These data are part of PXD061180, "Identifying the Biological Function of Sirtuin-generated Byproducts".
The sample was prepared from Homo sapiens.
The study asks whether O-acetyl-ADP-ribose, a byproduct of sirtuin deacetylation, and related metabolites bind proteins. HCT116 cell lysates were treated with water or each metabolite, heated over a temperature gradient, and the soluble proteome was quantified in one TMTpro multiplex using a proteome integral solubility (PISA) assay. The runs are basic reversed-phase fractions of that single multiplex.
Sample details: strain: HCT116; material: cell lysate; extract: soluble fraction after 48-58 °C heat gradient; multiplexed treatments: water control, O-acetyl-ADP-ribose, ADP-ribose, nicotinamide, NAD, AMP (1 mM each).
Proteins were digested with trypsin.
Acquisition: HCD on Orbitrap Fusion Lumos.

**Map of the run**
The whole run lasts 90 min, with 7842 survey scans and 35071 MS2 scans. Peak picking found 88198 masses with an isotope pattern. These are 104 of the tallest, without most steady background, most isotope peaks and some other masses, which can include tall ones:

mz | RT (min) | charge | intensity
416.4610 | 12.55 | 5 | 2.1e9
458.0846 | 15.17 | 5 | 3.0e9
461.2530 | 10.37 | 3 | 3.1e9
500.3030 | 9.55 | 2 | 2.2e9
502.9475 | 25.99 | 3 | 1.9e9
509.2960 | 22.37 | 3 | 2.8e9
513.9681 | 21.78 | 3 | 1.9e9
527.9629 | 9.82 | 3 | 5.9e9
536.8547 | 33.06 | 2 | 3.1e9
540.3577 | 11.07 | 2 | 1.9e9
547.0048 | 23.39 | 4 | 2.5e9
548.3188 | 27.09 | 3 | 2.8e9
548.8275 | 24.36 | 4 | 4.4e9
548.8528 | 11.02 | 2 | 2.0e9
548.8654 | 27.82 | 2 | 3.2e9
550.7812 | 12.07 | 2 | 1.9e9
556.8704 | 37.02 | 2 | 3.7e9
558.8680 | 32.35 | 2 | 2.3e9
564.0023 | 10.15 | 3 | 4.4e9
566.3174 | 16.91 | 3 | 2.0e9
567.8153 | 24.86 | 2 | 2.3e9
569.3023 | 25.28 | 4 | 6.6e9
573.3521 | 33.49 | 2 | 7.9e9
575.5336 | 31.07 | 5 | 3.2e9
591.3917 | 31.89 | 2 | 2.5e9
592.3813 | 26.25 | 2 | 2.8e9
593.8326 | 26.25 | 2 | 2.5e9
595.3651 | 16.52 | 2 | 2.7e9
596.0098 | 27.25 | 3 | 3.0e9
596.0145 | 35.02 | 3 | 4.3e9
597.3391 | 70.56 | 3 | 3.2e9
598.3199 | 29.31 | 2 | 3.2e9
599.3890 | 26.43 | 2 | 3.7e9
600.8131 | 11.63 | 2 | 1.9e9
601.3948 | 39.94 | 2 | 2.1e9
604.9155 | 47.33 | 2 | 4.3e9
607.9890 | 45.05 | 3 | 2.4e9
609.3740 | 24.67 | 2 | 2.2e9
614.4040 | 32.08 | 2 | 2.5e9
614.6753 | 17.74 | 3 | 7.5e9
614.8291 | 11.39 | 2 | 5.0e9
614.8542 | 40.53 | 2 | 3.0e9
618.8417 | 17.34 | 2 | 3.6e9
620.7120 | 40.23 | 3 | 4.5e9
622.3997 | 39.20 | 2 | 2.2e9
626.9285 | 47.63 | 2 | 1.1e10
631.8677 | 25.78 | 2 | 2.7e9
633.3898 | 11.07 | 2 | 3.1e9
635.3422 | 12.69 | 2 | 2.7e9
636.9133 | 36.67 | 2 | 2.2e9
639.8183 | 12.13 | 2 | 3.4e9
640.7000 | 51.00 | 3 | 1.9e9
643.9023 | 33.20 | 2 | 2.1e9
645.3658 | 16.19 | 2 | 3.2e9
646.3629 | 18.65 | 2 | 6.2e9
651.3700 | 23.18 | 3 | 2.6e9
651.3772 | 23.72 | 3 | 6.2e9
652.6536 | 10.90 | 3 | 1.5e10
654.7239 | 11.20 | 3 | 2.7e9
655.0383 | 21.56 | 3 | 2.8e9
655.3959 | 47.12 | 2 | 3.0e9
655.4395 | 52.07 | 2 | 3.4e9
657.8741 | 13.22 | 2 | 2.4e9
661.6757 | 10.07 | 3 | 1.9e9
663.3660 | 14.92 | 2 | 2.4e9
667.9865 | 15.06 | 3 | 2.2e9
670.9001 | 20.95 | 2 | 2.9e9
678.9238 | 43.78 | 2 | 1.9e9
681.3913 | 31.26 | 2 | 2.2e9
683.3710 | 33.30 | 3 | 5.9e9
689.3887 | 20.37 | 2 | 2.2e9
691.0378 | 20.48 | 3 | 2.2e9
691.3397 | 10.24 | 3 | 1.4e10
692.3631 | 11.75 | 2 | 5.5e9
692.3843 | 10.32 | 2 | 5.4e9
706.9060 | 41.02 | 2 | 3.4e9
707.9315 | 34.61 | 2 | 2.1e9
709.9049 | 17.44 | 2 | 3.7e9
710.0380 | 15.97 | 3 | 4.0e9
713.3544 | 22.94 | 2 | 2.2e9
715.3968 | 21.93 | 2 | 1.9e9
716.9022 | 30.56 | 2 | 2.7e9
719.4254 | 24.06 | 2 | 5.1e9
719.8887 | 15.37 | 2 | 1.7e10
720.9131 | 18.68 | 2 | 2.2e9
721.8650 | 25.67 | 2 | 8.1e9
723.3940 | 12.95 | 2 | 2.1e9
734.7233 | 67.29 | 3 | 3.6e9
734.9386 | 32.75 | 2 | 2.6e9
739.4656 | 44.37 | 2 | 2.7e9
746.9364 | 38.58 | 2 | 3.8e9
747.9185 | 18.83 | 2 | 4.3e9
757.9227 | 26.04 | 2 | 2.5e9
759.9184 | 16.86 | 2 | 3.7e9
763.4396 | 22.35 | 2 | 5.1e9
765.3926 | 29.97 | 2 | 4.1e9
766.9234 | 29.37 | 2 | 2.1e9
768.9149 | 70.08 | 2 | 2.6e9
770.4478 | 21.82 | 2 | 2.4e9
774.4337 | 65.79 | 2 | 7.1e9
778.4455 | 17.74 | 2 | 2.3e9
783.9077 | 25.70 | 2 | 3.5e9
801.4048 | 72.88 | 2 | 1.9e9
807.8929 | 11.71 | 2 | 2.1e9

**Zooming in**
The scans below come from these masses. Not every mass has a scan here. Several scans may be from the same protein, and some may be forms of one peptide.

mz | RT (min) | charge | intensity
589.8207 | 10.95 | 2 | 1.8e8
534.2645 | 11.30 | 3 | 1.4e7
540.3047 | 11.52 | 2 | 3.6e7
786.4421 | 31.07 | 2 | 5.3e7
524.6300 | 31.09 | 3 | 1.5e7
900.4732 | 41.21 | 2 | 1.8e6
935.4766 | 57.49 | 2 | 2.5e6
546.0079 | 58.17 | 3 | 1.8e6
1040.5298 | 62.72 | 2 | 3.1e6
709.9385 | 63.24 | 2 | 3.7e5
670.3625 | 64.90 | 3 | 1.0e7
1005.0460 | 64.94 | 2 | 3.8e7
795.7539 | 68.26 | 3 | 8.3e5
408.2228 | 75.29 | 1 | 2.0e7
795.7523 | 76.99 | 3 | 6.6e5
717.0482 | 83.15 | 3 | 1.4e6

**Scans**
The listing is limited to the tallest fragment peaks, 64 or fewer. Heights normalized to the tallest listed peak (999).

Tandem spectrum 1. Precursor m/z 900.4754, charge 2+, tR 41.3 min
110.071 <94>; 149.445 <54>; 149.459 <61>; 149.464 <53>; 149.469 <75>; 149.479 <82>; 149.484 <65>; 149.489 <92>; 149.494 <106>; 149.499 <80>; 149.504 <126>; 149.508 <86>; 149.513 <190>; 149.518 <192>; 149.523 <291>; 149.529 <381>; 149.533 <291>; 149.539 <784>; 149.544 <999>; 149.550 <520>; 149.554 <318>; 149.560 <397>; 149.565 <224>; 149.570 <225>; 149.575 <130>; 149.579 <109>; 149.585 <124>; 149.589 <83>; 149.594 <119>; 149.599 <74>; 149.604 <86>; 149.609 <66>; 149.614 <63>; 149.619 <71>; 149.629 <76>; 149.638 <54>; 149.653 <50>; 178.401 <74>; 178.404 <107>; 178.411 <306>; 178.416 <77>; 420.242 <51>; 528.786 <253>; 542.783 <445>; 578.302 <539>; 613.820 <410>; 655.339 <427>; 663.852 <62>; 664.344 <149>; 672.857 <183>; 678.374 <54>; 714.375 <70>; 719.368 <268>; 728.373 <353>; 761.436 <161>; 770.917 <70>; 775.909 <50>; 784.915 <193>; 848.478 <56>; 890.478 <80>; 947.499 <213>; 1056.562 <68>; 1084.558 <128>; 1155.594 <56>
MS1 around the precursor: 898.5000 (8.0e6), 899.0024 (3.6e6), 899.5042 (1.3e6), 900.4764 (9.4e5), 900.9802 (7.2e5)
Annotated peaks: 420.242 [b1], 761.436 [b4], 890.478 [b5], 947.499 [b6], 1084.558 [b7], 542.783 [b7++], 1155.594 [b8], 578.302 [b8++], 613.820 [b9++], 664.344 [b10++], 728.373 [b11++], 784.915 [b12++], 655.339 [b10-H2O++], 719.368 [b11-H2O++], 775.909 [b12-H2O++], 1056.562 [a7], 110.071 [imm. H]
Best hit: (+304.21)-DLIDEGHAATQLVN (secure)
From: Replication factor C subunit 4 (RFC4, P35249)

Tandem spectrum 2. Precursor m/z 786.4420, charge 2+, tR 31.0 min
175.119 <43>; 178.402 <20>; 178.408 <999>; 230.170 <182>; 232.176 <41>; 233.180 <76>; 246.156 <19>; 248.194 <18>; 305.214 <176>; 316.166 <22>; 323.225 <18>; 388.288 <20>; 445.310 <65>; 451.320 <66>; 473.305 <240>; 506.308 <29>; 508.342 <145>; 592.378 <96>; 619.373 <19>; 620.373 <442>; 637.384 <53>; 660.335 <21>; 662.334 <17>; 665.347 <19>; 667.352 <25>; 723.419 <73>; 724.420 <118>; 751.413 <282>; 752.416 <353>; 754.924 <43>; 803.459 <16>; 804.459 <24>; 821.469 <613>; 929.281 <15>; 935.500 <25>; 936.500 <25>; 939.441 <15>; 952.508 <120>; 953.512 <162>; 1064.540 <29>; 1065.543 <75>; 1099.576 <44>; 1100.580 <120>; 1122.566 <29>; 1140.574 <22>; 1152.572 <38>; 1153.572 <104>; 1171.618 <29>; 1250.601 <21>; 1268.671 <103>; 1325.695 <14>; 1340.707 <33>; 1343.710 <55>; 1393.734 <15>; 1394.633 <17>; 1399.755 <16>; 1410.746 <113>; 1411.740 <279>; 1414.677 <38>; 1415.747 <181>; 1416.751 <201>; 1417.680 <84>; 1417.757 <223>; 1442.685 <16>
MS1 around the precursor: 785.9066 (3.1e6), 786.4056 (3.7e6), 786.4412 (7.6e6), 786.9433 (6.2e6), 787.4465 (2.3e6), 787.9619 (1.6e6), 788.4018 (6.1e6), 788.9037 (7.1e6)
Annotated peaks: 451.320 [y1], 508.342 [y2], 637.384 [y3], 724.420 [y4], 821.469 [y5], 952.508 [y6], 1099.576 [y7], 473.305 [b2], 620.373 [b3], 751.413 [b4], 935.500 [b6], 1064.540 [b7], 619.373 [y3-H2O], 803.459 [y5-H2O], 445.310 [a2], 592.378 [a3], 723.419 [a4], 305.214 [tag ion], 936.500 [b6 isotope]
Best hit: (+304.21)-PAFMPSEGK(+304.21) (secure)
From: Alpha-actinin-4 (ACTN4, O43707) (or a close relative)

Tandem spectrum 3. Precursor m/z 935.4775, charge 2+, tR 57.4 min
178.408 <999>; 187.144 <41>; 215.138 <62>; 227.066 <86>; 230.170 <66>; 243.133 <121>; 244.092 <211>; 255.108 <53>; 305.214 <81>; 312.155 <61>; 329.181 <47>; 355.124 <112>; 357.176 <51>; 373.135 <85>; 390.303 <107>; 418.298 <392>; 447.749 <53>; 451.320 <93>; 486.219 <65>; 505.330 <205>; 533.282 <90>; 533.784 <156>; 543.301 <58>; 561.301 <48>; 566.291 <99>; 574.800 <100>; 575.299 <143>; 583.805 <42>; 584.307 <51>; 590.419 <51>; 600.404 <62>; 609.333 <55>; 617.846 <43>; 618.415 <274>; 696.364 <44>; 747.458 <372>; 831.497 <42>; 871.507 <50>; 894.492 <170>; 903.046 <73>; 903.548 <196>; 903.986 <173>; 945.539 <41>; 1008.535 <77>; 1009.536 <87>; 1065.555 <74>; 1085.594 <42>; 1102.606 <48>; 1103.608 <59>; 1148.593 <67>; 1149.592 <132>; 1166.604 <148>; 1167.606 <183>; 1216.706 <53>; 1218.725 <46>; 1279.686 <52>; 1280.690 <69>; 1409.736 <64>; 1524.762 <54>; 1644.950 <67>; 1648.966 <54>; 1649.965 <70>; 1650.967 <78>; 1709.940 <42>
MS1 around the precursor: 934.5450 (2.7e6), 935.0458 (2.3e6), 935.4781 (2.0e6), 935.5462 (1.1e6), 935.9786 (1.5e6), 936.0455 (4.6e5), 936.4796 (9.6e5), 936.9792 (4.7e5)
Annotated peaks: 418.298 [b1], 505.330 [b2], 618.415 [b3], 747.458 [b4], 894.492 [b5], 1008.535 [b6], 1065.555 [b7], 1166.604 [b8], 1279.686 [b9], 329.181 [y3-H2O], 600.404 [b3-H2O], 1102.606 [b8-CH4SO], 1148.593 [b8-H2O], 390.303 [a1], 590.419 [a3], 355.124 [EDQ-H2O internal], 357.176 [DQL internal], 373.135 [EDQ internal], 486.219 [LEDQ internal], 305.214 [tag ion], 1009.536 [b6 isotope], 1103.608 [b8-CH4SO isotope], 1167.606 [b8 isotope], 1280.690 [b9 isotope]
Best hit: (+304.21)-ISIEM(+15.99)NGTLEDQLS (secure)
From: Alpha-actinin-4 (ACTN4, O43707)

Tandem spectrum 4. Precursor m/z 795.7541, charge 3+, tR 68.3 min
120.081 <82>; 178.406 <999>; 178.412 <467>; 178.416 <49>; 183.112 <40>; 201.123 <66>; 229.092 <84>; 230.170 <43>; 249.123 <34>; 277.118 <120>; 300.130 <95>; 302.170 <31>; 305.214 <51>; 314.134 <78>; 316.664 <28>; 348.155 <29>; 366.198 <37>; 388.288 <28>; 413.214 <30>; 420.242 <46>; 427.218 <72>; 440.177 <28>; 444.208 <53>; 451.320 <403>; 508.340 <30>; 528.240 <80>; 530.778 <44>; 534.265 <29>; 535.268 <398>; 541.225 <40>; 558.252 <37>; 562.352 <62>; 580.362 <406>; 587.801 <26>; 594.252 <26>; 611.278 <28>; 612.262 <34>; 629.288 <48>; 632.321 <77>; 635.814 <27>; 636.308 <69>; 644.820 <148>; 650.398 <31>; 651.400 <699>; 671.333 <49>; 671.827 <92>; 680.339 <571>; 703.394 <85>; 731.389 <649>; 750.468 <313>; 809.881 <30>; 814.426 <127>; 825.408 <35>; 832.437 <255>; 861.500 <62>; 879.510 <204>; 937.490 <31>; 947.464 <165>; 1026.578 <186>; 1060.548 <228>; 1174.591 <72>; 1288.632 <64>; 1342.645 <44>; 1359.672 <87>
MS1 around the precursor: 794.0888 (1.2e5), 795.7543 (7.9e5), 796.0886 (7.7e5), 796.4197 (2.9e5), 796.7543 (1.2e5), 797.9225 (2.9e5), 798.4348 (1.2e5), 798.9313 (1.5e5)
Annotated peaks: 451.320 [y1], 580.362 [y2], 651.400 [y3], 750.468 [y4], 879.510 [y5], 1026.578 [y6], 420.242 [b1], 535.268 [b2], 632.321 [b3], 731.389 [b4], 832.437 [b5], 947.464 [b6], 1060.548 [b7], 1174.591 [b8], 1288.632 [b9], 1359.672 [b10], 562.352 [y2-H2O], 861.500 [y5-H2O], 814.426 [b5-H2O], 1342.645 [b10-NH3], 703.394 [a4], 183.112 [VT-H2O internal], 201.123 [VT internal], 229.092 [NN internal], 249.123 [FE-CO internal], 277.118 [FE internal], 300.130 [NNA internal], 348.155 [AFE internal], 413.214 [LNNA internal], 444.208 [TN(+0.98)LN internal], 120.081 [imm. F], 305.214 [tag ion]
Best hit: (+304.21)-DDPVTN(+0.98)LNNAFEVAEK(+304.21) (secure)
From: Alpha-actinin-4 (ACTN4, O43707)

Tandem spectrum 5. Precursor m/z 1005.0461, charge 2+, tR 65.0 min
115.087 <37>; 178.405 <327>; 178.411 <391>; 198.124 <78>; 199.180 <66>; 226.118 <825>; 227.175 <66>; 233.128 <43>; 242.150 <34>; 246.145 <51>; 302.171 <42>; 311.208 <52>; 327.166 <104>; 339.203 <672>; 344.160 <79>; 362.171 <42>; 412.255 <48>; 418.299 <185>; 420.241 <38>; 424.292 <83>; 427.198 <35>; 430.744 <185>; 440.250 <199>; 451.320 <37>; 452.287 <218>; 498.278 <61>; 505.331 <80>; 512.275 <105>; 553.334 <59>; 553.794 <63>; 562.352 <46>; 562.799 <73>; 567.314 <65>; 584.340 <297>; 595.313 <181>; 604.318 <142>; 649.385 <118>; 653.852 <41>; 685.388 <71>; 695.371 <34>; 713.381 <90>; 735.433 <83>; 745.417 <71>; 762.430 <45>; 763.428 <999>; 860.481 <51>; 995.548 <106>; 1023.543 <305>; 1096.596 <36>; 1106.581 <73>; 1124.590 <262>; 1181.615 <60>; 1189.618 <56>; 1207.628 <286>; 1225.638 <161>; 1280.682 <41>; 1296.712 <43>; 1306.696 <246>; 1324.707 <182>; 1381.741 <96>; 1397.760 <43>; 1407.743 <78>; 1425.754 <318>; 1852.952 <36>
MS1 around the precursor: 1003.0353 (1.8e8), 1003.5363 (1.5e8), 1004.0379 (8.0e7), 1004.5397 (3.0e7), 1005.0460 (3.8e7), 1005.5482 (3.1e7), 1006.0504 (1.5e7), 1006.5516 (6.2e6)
Annotated peaks: 246.145 [y2], 584.340 [y5], 685.388 [y6], 418.299 [b1], 505.331 [b2], 562.352 [b3], 649.385 [b4], 763.428 [b5], 860.481 [b6], 1023.543 [b7], 1124.590 [b8], 1225.638 [b9], 1324.707 [b10], 1425.754 [b11], 567.314 [y5-NH3], 745.417 [b5-H2O], 1106.581 [b8-H2O], 1207.628 [b9-H2O], 1306.696 [b10-H2O], 1407.743 [b11-H2O], 735.433 [a5], 995.548 [a7], 1096.596 [a8], 1296.712 [a10], 1397.760 [a11], 198.124 [PQ-CO internal], 199.180 [II-CO internal], 226.118 [PQ internal], 227.175 [II internal], 242.150 [QI internal], 302.171 [TTV internal], 327.166 [TPQ internal], 339.203 [PQI internal], 344.160 [PYT-H2O internal], 362.171 [PYT internal], 440.250 [TPQI internal], 452.287 [PQII internal]
Best hit: (+304.21)-LSGSNPYTTVTPQIIN (secure)
From: Alpha-actinin-4 (ACTN4, O43707)

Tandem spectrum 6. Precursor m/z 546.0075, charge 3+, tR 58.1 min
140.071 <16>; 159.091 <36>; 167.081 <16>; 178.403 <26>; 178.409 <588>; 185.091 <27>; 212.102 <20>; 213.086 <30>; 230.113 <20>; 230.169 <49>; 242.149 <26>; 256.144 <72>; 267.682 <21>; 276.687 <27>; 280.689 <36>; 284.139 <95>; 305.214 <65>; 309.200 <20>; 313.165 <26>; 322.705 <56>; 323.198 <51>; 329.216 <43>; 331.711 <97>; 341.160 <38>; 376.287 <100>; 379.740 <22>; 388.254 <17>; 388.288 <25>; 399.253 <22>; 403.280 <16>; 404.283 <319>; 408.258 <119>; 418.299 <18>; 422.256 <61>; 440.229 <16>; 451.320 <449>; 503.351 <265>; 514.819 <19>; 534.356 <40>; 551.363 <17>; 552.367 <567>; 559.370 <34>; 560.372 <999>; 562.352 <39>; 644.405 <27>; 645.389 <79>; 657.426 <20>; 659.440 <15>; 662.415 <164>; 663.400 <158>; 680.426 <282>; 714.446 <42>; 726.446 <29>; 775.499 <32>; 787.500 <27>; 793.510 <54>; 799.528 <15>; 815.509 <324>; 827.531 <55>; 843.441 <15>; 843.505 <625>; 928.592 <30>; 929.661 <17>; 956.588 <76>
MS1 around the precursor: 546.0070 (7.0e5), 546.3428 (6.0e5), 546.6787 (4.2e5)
Annotated peaks: 451.320 [y1], 552.367 [y2], 276.687 [y2++], 680.426 [y3], 793.510 [y4], 404.283 [b1], 503.351 [b2], 560.372 [b3], 657.426 [b4], 843.505 [b5], 956.588 [b6], 534.356 [y2-H2O], 267.682 [y2-H2O++], 662.415 [y3-H2O], 663.400 [y3-NH3], 331.711 [y3-H2O++], 775.499 [y4-H2O], 388.254 [y4-H2O++], 376.287 [a1], 815.509 [a5], 928.592 [a6], 212.102 [QT-H2O internal], 230.113 [QT internal], 242.149 [IQ internal], 256.144 [PW-CO internal], 284.139 [PW internal], 341.160 [GPW internal], 440.229 [VGPW internal], 159.091 [imm. W], 305.214 [tag ion]
Best hit: (+304.21)-VVGPWIQTK(+304.21) (secure)
From: Alpha-actinin-4 (ACTN4, O43707)

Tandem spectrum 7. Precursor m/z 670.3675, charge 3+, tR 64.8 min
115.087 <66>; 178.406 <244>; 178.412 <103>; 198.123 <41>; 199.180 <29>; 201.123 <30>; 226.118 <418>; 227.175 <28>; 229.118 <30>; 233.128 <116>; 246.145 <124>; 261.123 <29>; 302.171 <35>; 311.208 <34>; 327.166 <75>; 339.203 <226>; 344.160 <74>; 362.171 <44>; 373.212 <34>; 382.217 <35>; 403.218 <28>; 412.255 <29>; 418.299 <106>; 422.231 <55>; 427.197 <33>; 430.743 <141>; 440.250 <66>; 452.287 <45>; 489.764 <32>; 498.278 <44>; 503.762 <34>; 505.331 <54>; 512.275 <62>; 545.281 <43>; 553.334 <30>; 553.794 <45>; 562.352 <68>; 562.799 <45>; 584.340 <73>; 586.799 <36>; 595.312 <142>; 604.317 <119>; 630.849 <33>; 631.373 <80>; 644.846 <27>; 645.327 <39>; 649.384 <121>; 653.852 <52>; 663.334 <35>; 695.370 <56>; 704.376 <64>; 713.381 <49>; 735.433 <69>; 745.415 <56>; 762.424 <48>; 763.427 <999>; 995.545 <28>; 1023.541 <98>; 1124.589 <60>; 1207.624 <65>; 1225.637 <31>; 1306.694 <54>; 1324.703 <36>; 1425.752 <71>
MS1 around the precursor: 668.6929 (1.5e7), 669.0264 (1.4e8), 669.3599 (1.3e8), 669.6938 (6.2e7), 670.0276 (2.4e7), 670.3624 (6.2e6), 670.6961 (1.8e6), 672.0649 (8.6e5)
Same neutral mass as scan 5, in a different charge state and at about the same time. Shared peaks include scan 5's b5, b7, b8, b9, b10, b11, y2 and y5.
Annotated peaks: 246.145 [y2], 584.340 [y5], 418.299 [b1], 505.331 [b2], 562.352 [b3], 649.384 [b4], 763.427 [b5], 1023.541 [b7], 1124.589 [b8], 1225.637 [b9], 1324.703 [b10], 1425.752 [b11], 229.118 [y2-NH3], 631.373 [b4-H2O], 745.415 [b5-H2O], 1207.624 [b9-H2O], 1306.694 [b10-H2O], 735.433 [a5], 995.545 [a7], 302.171 [TTV internal], 327.166 [TPQ internal], 339.203 [PQI internal], 344.160 [PYT-H2O internal], 362.171 [PYT internal], 403.218 [TTVT internal], 440.250 [TPQI internal], 452.287 [PQII internal], 663.334 [PYTTVT internal]
Best hit: (+304.21)-LSGSNPYTTVTPQIIN (secure)
From: Alpha-actinin-4 (ACTN4, O43707)

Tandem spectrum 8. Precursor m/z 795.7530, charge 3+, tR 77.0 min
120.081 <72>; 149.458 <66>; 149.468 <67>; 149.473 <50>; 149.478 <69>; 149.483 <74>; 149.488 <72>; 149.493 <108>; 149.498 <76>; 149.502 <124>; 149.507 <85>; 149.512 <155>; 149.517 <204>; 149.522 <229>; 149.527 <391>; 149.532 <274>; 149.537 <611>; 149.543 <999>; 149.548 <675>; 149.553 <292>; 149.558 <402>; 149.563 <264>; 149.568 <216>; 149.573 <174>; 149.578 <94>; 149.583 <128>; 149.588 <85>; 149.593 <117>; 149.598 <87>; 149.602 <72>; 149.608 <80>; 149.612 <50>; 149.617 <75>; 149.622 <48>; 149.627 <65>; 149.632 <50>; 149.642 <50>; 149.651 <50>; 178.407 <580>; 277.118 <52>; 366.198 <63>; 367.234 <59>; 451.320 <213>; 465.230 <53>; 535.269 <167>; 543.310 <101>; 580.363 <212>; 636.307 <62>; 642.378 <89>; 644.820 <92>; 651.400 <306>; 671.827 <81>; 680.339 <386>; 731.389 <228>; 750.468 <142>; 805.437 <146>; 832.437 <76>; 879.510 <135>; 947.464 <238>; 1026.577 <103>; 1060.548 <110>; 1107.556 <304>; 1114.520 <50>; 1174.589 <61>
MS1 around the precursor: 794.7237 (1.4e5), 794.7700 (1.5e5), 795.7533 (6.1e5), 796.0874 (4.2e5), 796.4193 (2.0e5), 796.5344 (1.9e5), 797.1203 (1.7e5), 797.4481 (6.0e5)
Same precursor as scan 4, but 9 min later. Recurring here: that scan's b7, b8, y1, y2, y3, y4, y5 and y6.
Annotated peaks: 451.320 [y1], 580.363 [y2], 651.400 [y3], 750.468 [y4], 879.510 [y5], 1026.577 [y6], 535.269 [b2], 731.389 [b4], 832.437 [b5], 947.464 [b6], 1060.548 [b7], 1174.589 [b8], 120.081 [imm. F]
Best hit: (+304.21)-DDPVTN(+0.98)LNNAFEVAEK(+304.21) (secure)
From: Alpha-actinin-4 (ACTN4, O43707)

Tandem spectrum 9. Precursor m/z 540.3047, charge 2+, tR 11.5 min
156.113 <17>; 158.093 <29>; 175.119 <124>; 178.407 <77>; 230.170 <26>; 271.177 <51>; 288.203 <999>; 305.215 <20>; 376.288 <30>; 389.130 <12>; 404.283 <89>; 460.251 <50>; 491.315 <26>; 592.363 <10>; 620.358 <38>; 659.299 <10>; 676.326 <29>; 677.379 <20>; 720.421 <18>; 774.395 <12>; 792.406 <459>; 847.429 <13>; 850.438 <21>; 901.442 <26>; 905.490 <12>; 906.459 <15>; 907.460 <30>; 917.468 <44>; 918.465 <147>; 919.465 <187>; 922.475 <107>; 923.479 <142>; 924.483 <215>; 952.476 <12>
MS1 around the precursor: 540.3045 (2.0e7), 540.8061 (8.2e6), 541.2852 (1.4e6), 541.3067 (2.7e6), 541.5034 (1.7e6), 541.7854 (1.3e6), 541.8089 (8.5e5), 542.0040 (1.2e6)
Annotated peaks: 175.119 [y1], 288.203 [y2], 460.251 [y4], 676.326 [y6], 404.283 [b1], 491.315 [b2], 620.358 [b3], 677.379 [b4], 792.406 [b5], 905.490 [b6], 158.093 [y1-NH3], 271.177 [y2-NH3], 659.299 [y6-NH3], 774.395 [b5-H2O], 376.288 [a1], 592.363 [a3], 389.130 [SEGD internal], 305.215 [tag ion]
Best hit: (+304.21)-VSEGDLR (secure)
From: Replication factor C subunit 4 (RFC4, P35249)

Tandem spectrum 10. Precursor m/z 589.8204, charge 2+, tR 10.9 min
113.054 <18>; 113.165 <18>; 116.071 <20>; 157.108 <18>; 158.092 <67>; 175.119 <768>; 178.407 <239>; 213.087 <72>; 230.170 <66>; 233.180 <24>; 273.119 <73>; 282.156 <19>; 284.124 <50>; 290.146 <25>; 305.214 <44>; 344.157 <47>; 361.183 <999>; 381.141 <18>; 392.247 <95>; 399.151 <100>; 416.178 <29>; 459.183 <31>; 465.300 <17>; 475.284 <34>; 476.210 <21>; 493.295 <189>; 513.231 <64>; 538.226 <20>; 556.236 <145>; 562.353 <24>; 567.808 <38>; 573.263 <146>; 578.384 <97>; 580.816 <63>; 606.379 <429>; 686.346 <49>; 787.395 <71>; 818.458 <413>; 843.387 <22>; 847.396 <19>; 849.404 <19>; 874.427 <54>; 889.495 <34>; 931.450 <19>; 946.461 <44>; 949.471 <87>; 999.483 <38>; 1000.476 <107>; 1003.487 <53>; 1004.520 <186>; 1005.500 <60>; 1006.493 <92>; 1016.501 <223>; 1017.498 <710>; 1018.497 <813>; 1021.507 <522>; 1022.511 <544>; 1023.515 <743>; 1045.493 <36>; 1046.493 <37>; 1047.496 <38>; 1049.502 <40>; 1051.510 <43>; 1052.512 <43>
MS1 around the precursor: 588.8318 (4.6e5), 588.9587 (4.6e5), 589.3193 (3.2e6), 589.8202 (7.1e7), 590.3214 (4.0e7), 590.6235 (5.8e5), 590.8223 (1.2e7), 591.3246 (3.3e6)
Annotated peaks: 175.119 [y1], 290.146 [y2], 361.183 [y3], 476.210 [y4], 573.263 [y5], 686.346 [y6], 787.395 [y7], 392.247 [b1], 493.295 [b2], 606.379 [b3], 818.458 [b5], 889.495 [b6], 1004.520 [b7], 157.108 [y1-H2O], 158.092 [y1-NH3], 273.119 [y2-NH3], 344.157 [y3-NH3], 459.183 [y4-NH3], 556.236 [y5-NH3], 475.284 [b2-H2O], 465.300 [a2], 578.384 [a3], 580.816 [precursor-H2O++], 213.087 [PD internal], 284.124 [PDA internal], 399.151 [PDAD internal], 305.214 [tag ion]
Best hit: (+304.21)-STLPDADR (secure)
From: Alpha-actinin-4 (ACTN4, O43707)

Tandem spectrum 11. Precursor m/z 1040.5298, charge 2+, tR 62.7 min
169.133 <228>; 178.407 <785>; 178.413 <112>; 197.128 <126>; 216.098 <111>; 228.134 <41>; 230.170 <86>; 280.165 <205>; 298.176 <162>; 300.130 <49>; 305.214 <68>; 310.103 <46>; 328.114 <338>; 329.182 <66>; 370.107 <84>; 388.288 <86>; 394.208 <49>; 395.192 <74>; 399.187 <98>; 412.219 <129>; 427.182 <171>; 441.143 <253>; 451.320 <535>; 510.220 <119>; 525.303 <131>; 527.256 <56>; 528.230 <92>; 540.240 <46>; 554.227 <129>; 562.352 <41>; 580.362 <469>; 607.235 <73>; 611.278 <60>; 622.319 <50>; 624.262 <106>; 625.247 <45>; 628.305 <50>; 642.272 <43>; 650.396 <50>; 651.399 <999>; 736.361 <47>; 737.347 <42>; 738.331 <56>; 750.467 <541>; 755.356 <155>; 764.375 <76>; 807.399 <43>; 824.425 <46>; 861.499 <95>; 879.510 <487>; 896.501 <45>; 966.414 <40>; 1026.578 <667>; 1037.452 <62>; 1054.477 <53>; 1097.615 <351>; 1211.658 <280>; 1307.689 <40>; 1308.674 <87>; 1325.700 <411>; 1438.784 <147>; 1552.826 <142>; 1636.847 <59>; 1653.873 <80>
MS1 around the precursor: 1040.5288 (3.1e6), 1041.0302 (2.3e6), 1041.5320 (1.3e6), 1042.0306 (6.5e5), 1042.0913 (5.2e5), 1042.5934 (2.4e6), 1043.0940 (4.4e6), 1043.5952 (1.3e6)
Against scan 8, this peptide measures about 305.19 Da lighter. Shared peaks include scan 8's y1, y2, y3, y4, y5 and y6. Moved by the same mass: scan 8's b6 to 642.272, b7 to 755.356.
Annotated peaks: 451.320 [y1], 580.362 [y2], 651.399 [y3], 750.467 [y4], 879.510 [y5], 1026.578 [y6], 1097.615 [y7], 1211.658 [y8], 1325.700 [y9], 1438.784 [y10], 1552.826 [y11], 1653.873 [y12], 328.114 [b3], 427.182 [b4], 528.230 [b5], 642.272 [b6], 755.356 [b7], 1054.477 [b10], 562.352 [y2-H2O], 861.499 [y5-H2O], 1307.689 [y9-H2O], 1308.674 [y9-NH3], 1636.847 [y12-NH3], 310.103 [b3-H2O], 510.220 [b5-H2O], 624.262 [b6-H2O], 625.247 [b6-NH3], 737.347 [b7-H2O], 738.331 [b7-NH3], 966.414 [b9-NH3], 1037.452 [b10-NH3], 399.187 [a4], 169.133 [PV-CO internal], 197.128 [PV internal], 216.098 [TN internal], 228.134 [NL internal], 280.165 [PVT-H2O internal], 298.176 [PVT internal], 300.130 [NNA internal], 329.182 [TNL internal], 412.219 [PVTN internal], 525.303 [PVTNL internal], 305.214 [tag ion]
Best hit: DDPVTNLNNAFEVAEK(+304.21) (secure)
From: Alpha-actinin-4 (ACTN4, O43707)

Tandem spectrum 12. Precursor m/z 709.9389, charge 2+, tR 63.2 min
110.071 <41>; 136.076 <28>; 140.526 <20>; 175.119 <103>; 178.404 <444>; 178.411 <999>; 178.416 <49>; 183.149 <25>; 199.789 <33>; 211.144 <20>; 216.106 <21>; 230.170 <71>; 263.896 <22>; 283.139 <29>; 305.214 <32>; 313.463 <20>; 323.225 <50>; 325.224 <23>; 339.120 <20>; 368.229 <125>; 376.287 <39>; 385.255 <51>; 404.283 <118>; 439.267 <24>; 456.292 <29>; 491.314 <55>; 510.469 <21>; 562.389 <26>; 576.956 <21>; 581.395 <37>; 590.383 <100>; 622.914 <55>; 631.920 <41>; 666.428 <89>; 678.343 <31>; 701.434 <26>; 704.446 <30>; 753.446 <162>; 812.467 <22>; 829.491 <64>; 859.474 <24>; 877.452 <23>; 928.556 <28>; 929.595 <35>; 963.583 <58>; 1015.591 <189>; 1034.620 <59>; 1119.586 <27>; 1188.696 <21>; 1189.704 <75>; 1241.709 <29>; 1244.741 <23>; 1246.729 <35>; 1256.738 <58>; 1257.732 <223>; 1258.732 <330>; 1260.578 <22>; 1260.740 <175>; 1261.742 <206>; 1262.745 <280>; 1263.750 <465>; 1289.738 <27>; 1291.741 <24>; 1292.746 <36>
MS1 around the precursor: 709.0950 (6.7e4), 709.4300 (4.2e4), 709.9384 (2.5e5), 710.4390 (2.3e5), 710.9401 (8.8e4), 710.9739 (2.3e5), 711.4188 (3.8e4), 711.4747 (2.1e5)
Annotated peaks: 175.119 [y1], 385.255 [y3], 456.292 [y4], 666.428 [y6], 829.491 [y7], 928.556 [y8], 1015.591 [y9], 404.283 [b1], 491.314 [b2], 590.383 [b3], 753.446 [b4], 963.583 [b6], 1034.620 [b7], 368.229 [y3-NH3], 439.267 [y4-NH3], 812.467 [y7-NH3], 376.287 [a1], 562.389 [a3], 136.076 [imm. Y], 305.214 [tag ion]
Best hit: (+304.21)-VSVYPLAPLR (secure)
From: Nuclear exosome regulator NRDE2 (NRDE2, Q9H7Z3)

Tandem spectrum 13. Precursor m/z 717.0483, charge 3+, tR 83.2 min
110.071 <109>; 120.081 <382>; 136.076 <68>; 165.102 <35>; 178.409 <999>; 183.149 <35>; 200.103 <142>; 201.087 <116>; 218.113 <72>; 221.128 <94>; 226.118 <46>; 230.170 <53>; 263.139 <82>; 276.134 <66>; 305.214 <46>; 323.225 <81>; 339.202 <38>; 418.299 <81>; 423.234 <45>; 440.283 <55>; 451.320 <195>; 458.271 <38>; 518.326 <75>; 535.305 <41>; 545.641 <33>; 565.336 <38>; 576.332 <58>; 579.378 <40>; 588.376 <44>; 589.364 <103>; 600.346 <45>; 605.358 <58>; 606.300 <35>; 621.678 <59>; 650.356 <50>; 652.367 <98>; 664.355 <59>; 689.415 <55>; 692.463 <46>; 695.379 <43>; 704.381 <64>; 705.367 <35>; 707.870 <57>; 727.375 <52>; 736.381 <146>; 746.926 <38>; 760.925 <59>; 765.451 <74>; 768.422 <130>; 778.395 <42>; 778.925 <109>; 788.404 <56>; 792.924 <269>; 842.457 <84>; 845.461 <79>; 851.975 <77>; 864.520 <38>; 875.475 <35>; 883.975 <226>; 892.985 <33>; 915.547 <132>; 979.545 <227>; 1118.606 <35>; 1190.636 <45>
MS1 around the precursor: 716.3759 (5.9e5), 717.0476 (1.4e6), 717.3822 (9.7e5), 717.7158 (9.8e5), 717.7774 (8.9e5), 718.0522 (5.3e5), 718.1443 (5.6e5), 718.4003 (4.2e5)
Annotated peaks: 218.113 [y2], 418.299 [b1], 565.336 [b2], 652.367 [b3], 765.451 [b4], 864.520 [b5], 979.545 [b6], 1190.636 [b8], 664.355 [b9++], 707.870 [b10++], 736.381 [b11++], 792.924 [b12++], 842.457 [b13++], 892.985 [b14++], 200.103 [y2-H2O], 201.087 [y2-NH3], 915.547 [b6-CH4SO], 727.375 [b11-H2O++], 883.975 [b14-H2O++], 606.300 [PNHSGL internal], 110.071 [imm. H], 120.081 [imm. F], 305.214 [tag ion]
Best hit: (+304.21)-IM(+15.99)SLVDPNHSGLVTFQA (secure)
From: Alpha-actinin-4 (ACTN4, O43707)

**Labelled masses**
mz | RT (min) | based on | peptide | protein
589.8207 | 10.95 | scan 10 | (+304.21)-STLPDADR | ACTN4
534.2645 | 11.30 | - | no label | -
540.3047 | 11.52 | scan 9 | (+304.21)-VSEGDLR | RFC4
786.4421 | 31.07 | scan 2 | (+304.21)-PAFMPSEGK(+304.21) | ACTN4 (or a close relative)
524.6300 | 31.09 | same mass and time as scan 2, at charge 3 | (+304.21)-PAFMPSEGK(+304.21) | ACTN4 (or a close relative)
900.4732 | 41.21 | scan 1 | (+304.21)-DLIDEGHAATQLVN | RFC4
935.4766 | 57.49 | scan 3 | (+304.21)-ISIEM(+15.99)NGTLEDQLS | ACTN4
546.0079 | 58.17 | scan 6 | (+304.21)-VVGPWIQTK(+304.21) | ACTN4
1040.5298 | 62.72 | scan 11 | DDPVTNLNNAFEVAEK(+304.21) | ACTN4
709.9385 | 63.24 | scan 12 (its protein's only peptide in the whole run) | (+304.21)-VSVYPLAPLR | NRDE2 (rests on one peptide)
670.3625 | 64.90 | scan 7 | (+304.21)-LSGSNPYTTVTPQIIN | ACTN4
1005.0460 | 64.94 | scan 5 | (+304.21)-LSGSNPYTTVTPQIIN | ACTN4
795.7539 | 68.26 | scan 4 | (+304.21)-DDPVTN(+0.98)LNNAFEVAEK(+304.21) | ACTN4
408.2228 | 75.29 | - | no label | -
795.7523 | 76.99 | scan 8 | (+304.21)-DDPVTN(+0.98)LNNAFEVAEK(+304.21) | ACTN4
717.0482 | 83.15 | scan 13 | (+304.21)-IM(+15.99)SLVDPNHSGLVTFQA | ACTN4

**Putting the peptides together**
- Scans 1 and 9: 2 peptides of Replication factor C subunit 4 (RFC4, P35249). These scans cover residues 233-239 and 295-308 of its 363 residues.
- Scans 2, 3, 4, 5, 6, 7, 8, 10, 11 and 13: 7 peptides of Alpha-actinin-4 (ACTN4, O43707). These scans cover residues 218-233, 370-378, 575-582, 605-620, 660-668, 675-688 and 814-830 of its 911 residues. 1 of the peptides could also come from a close relative.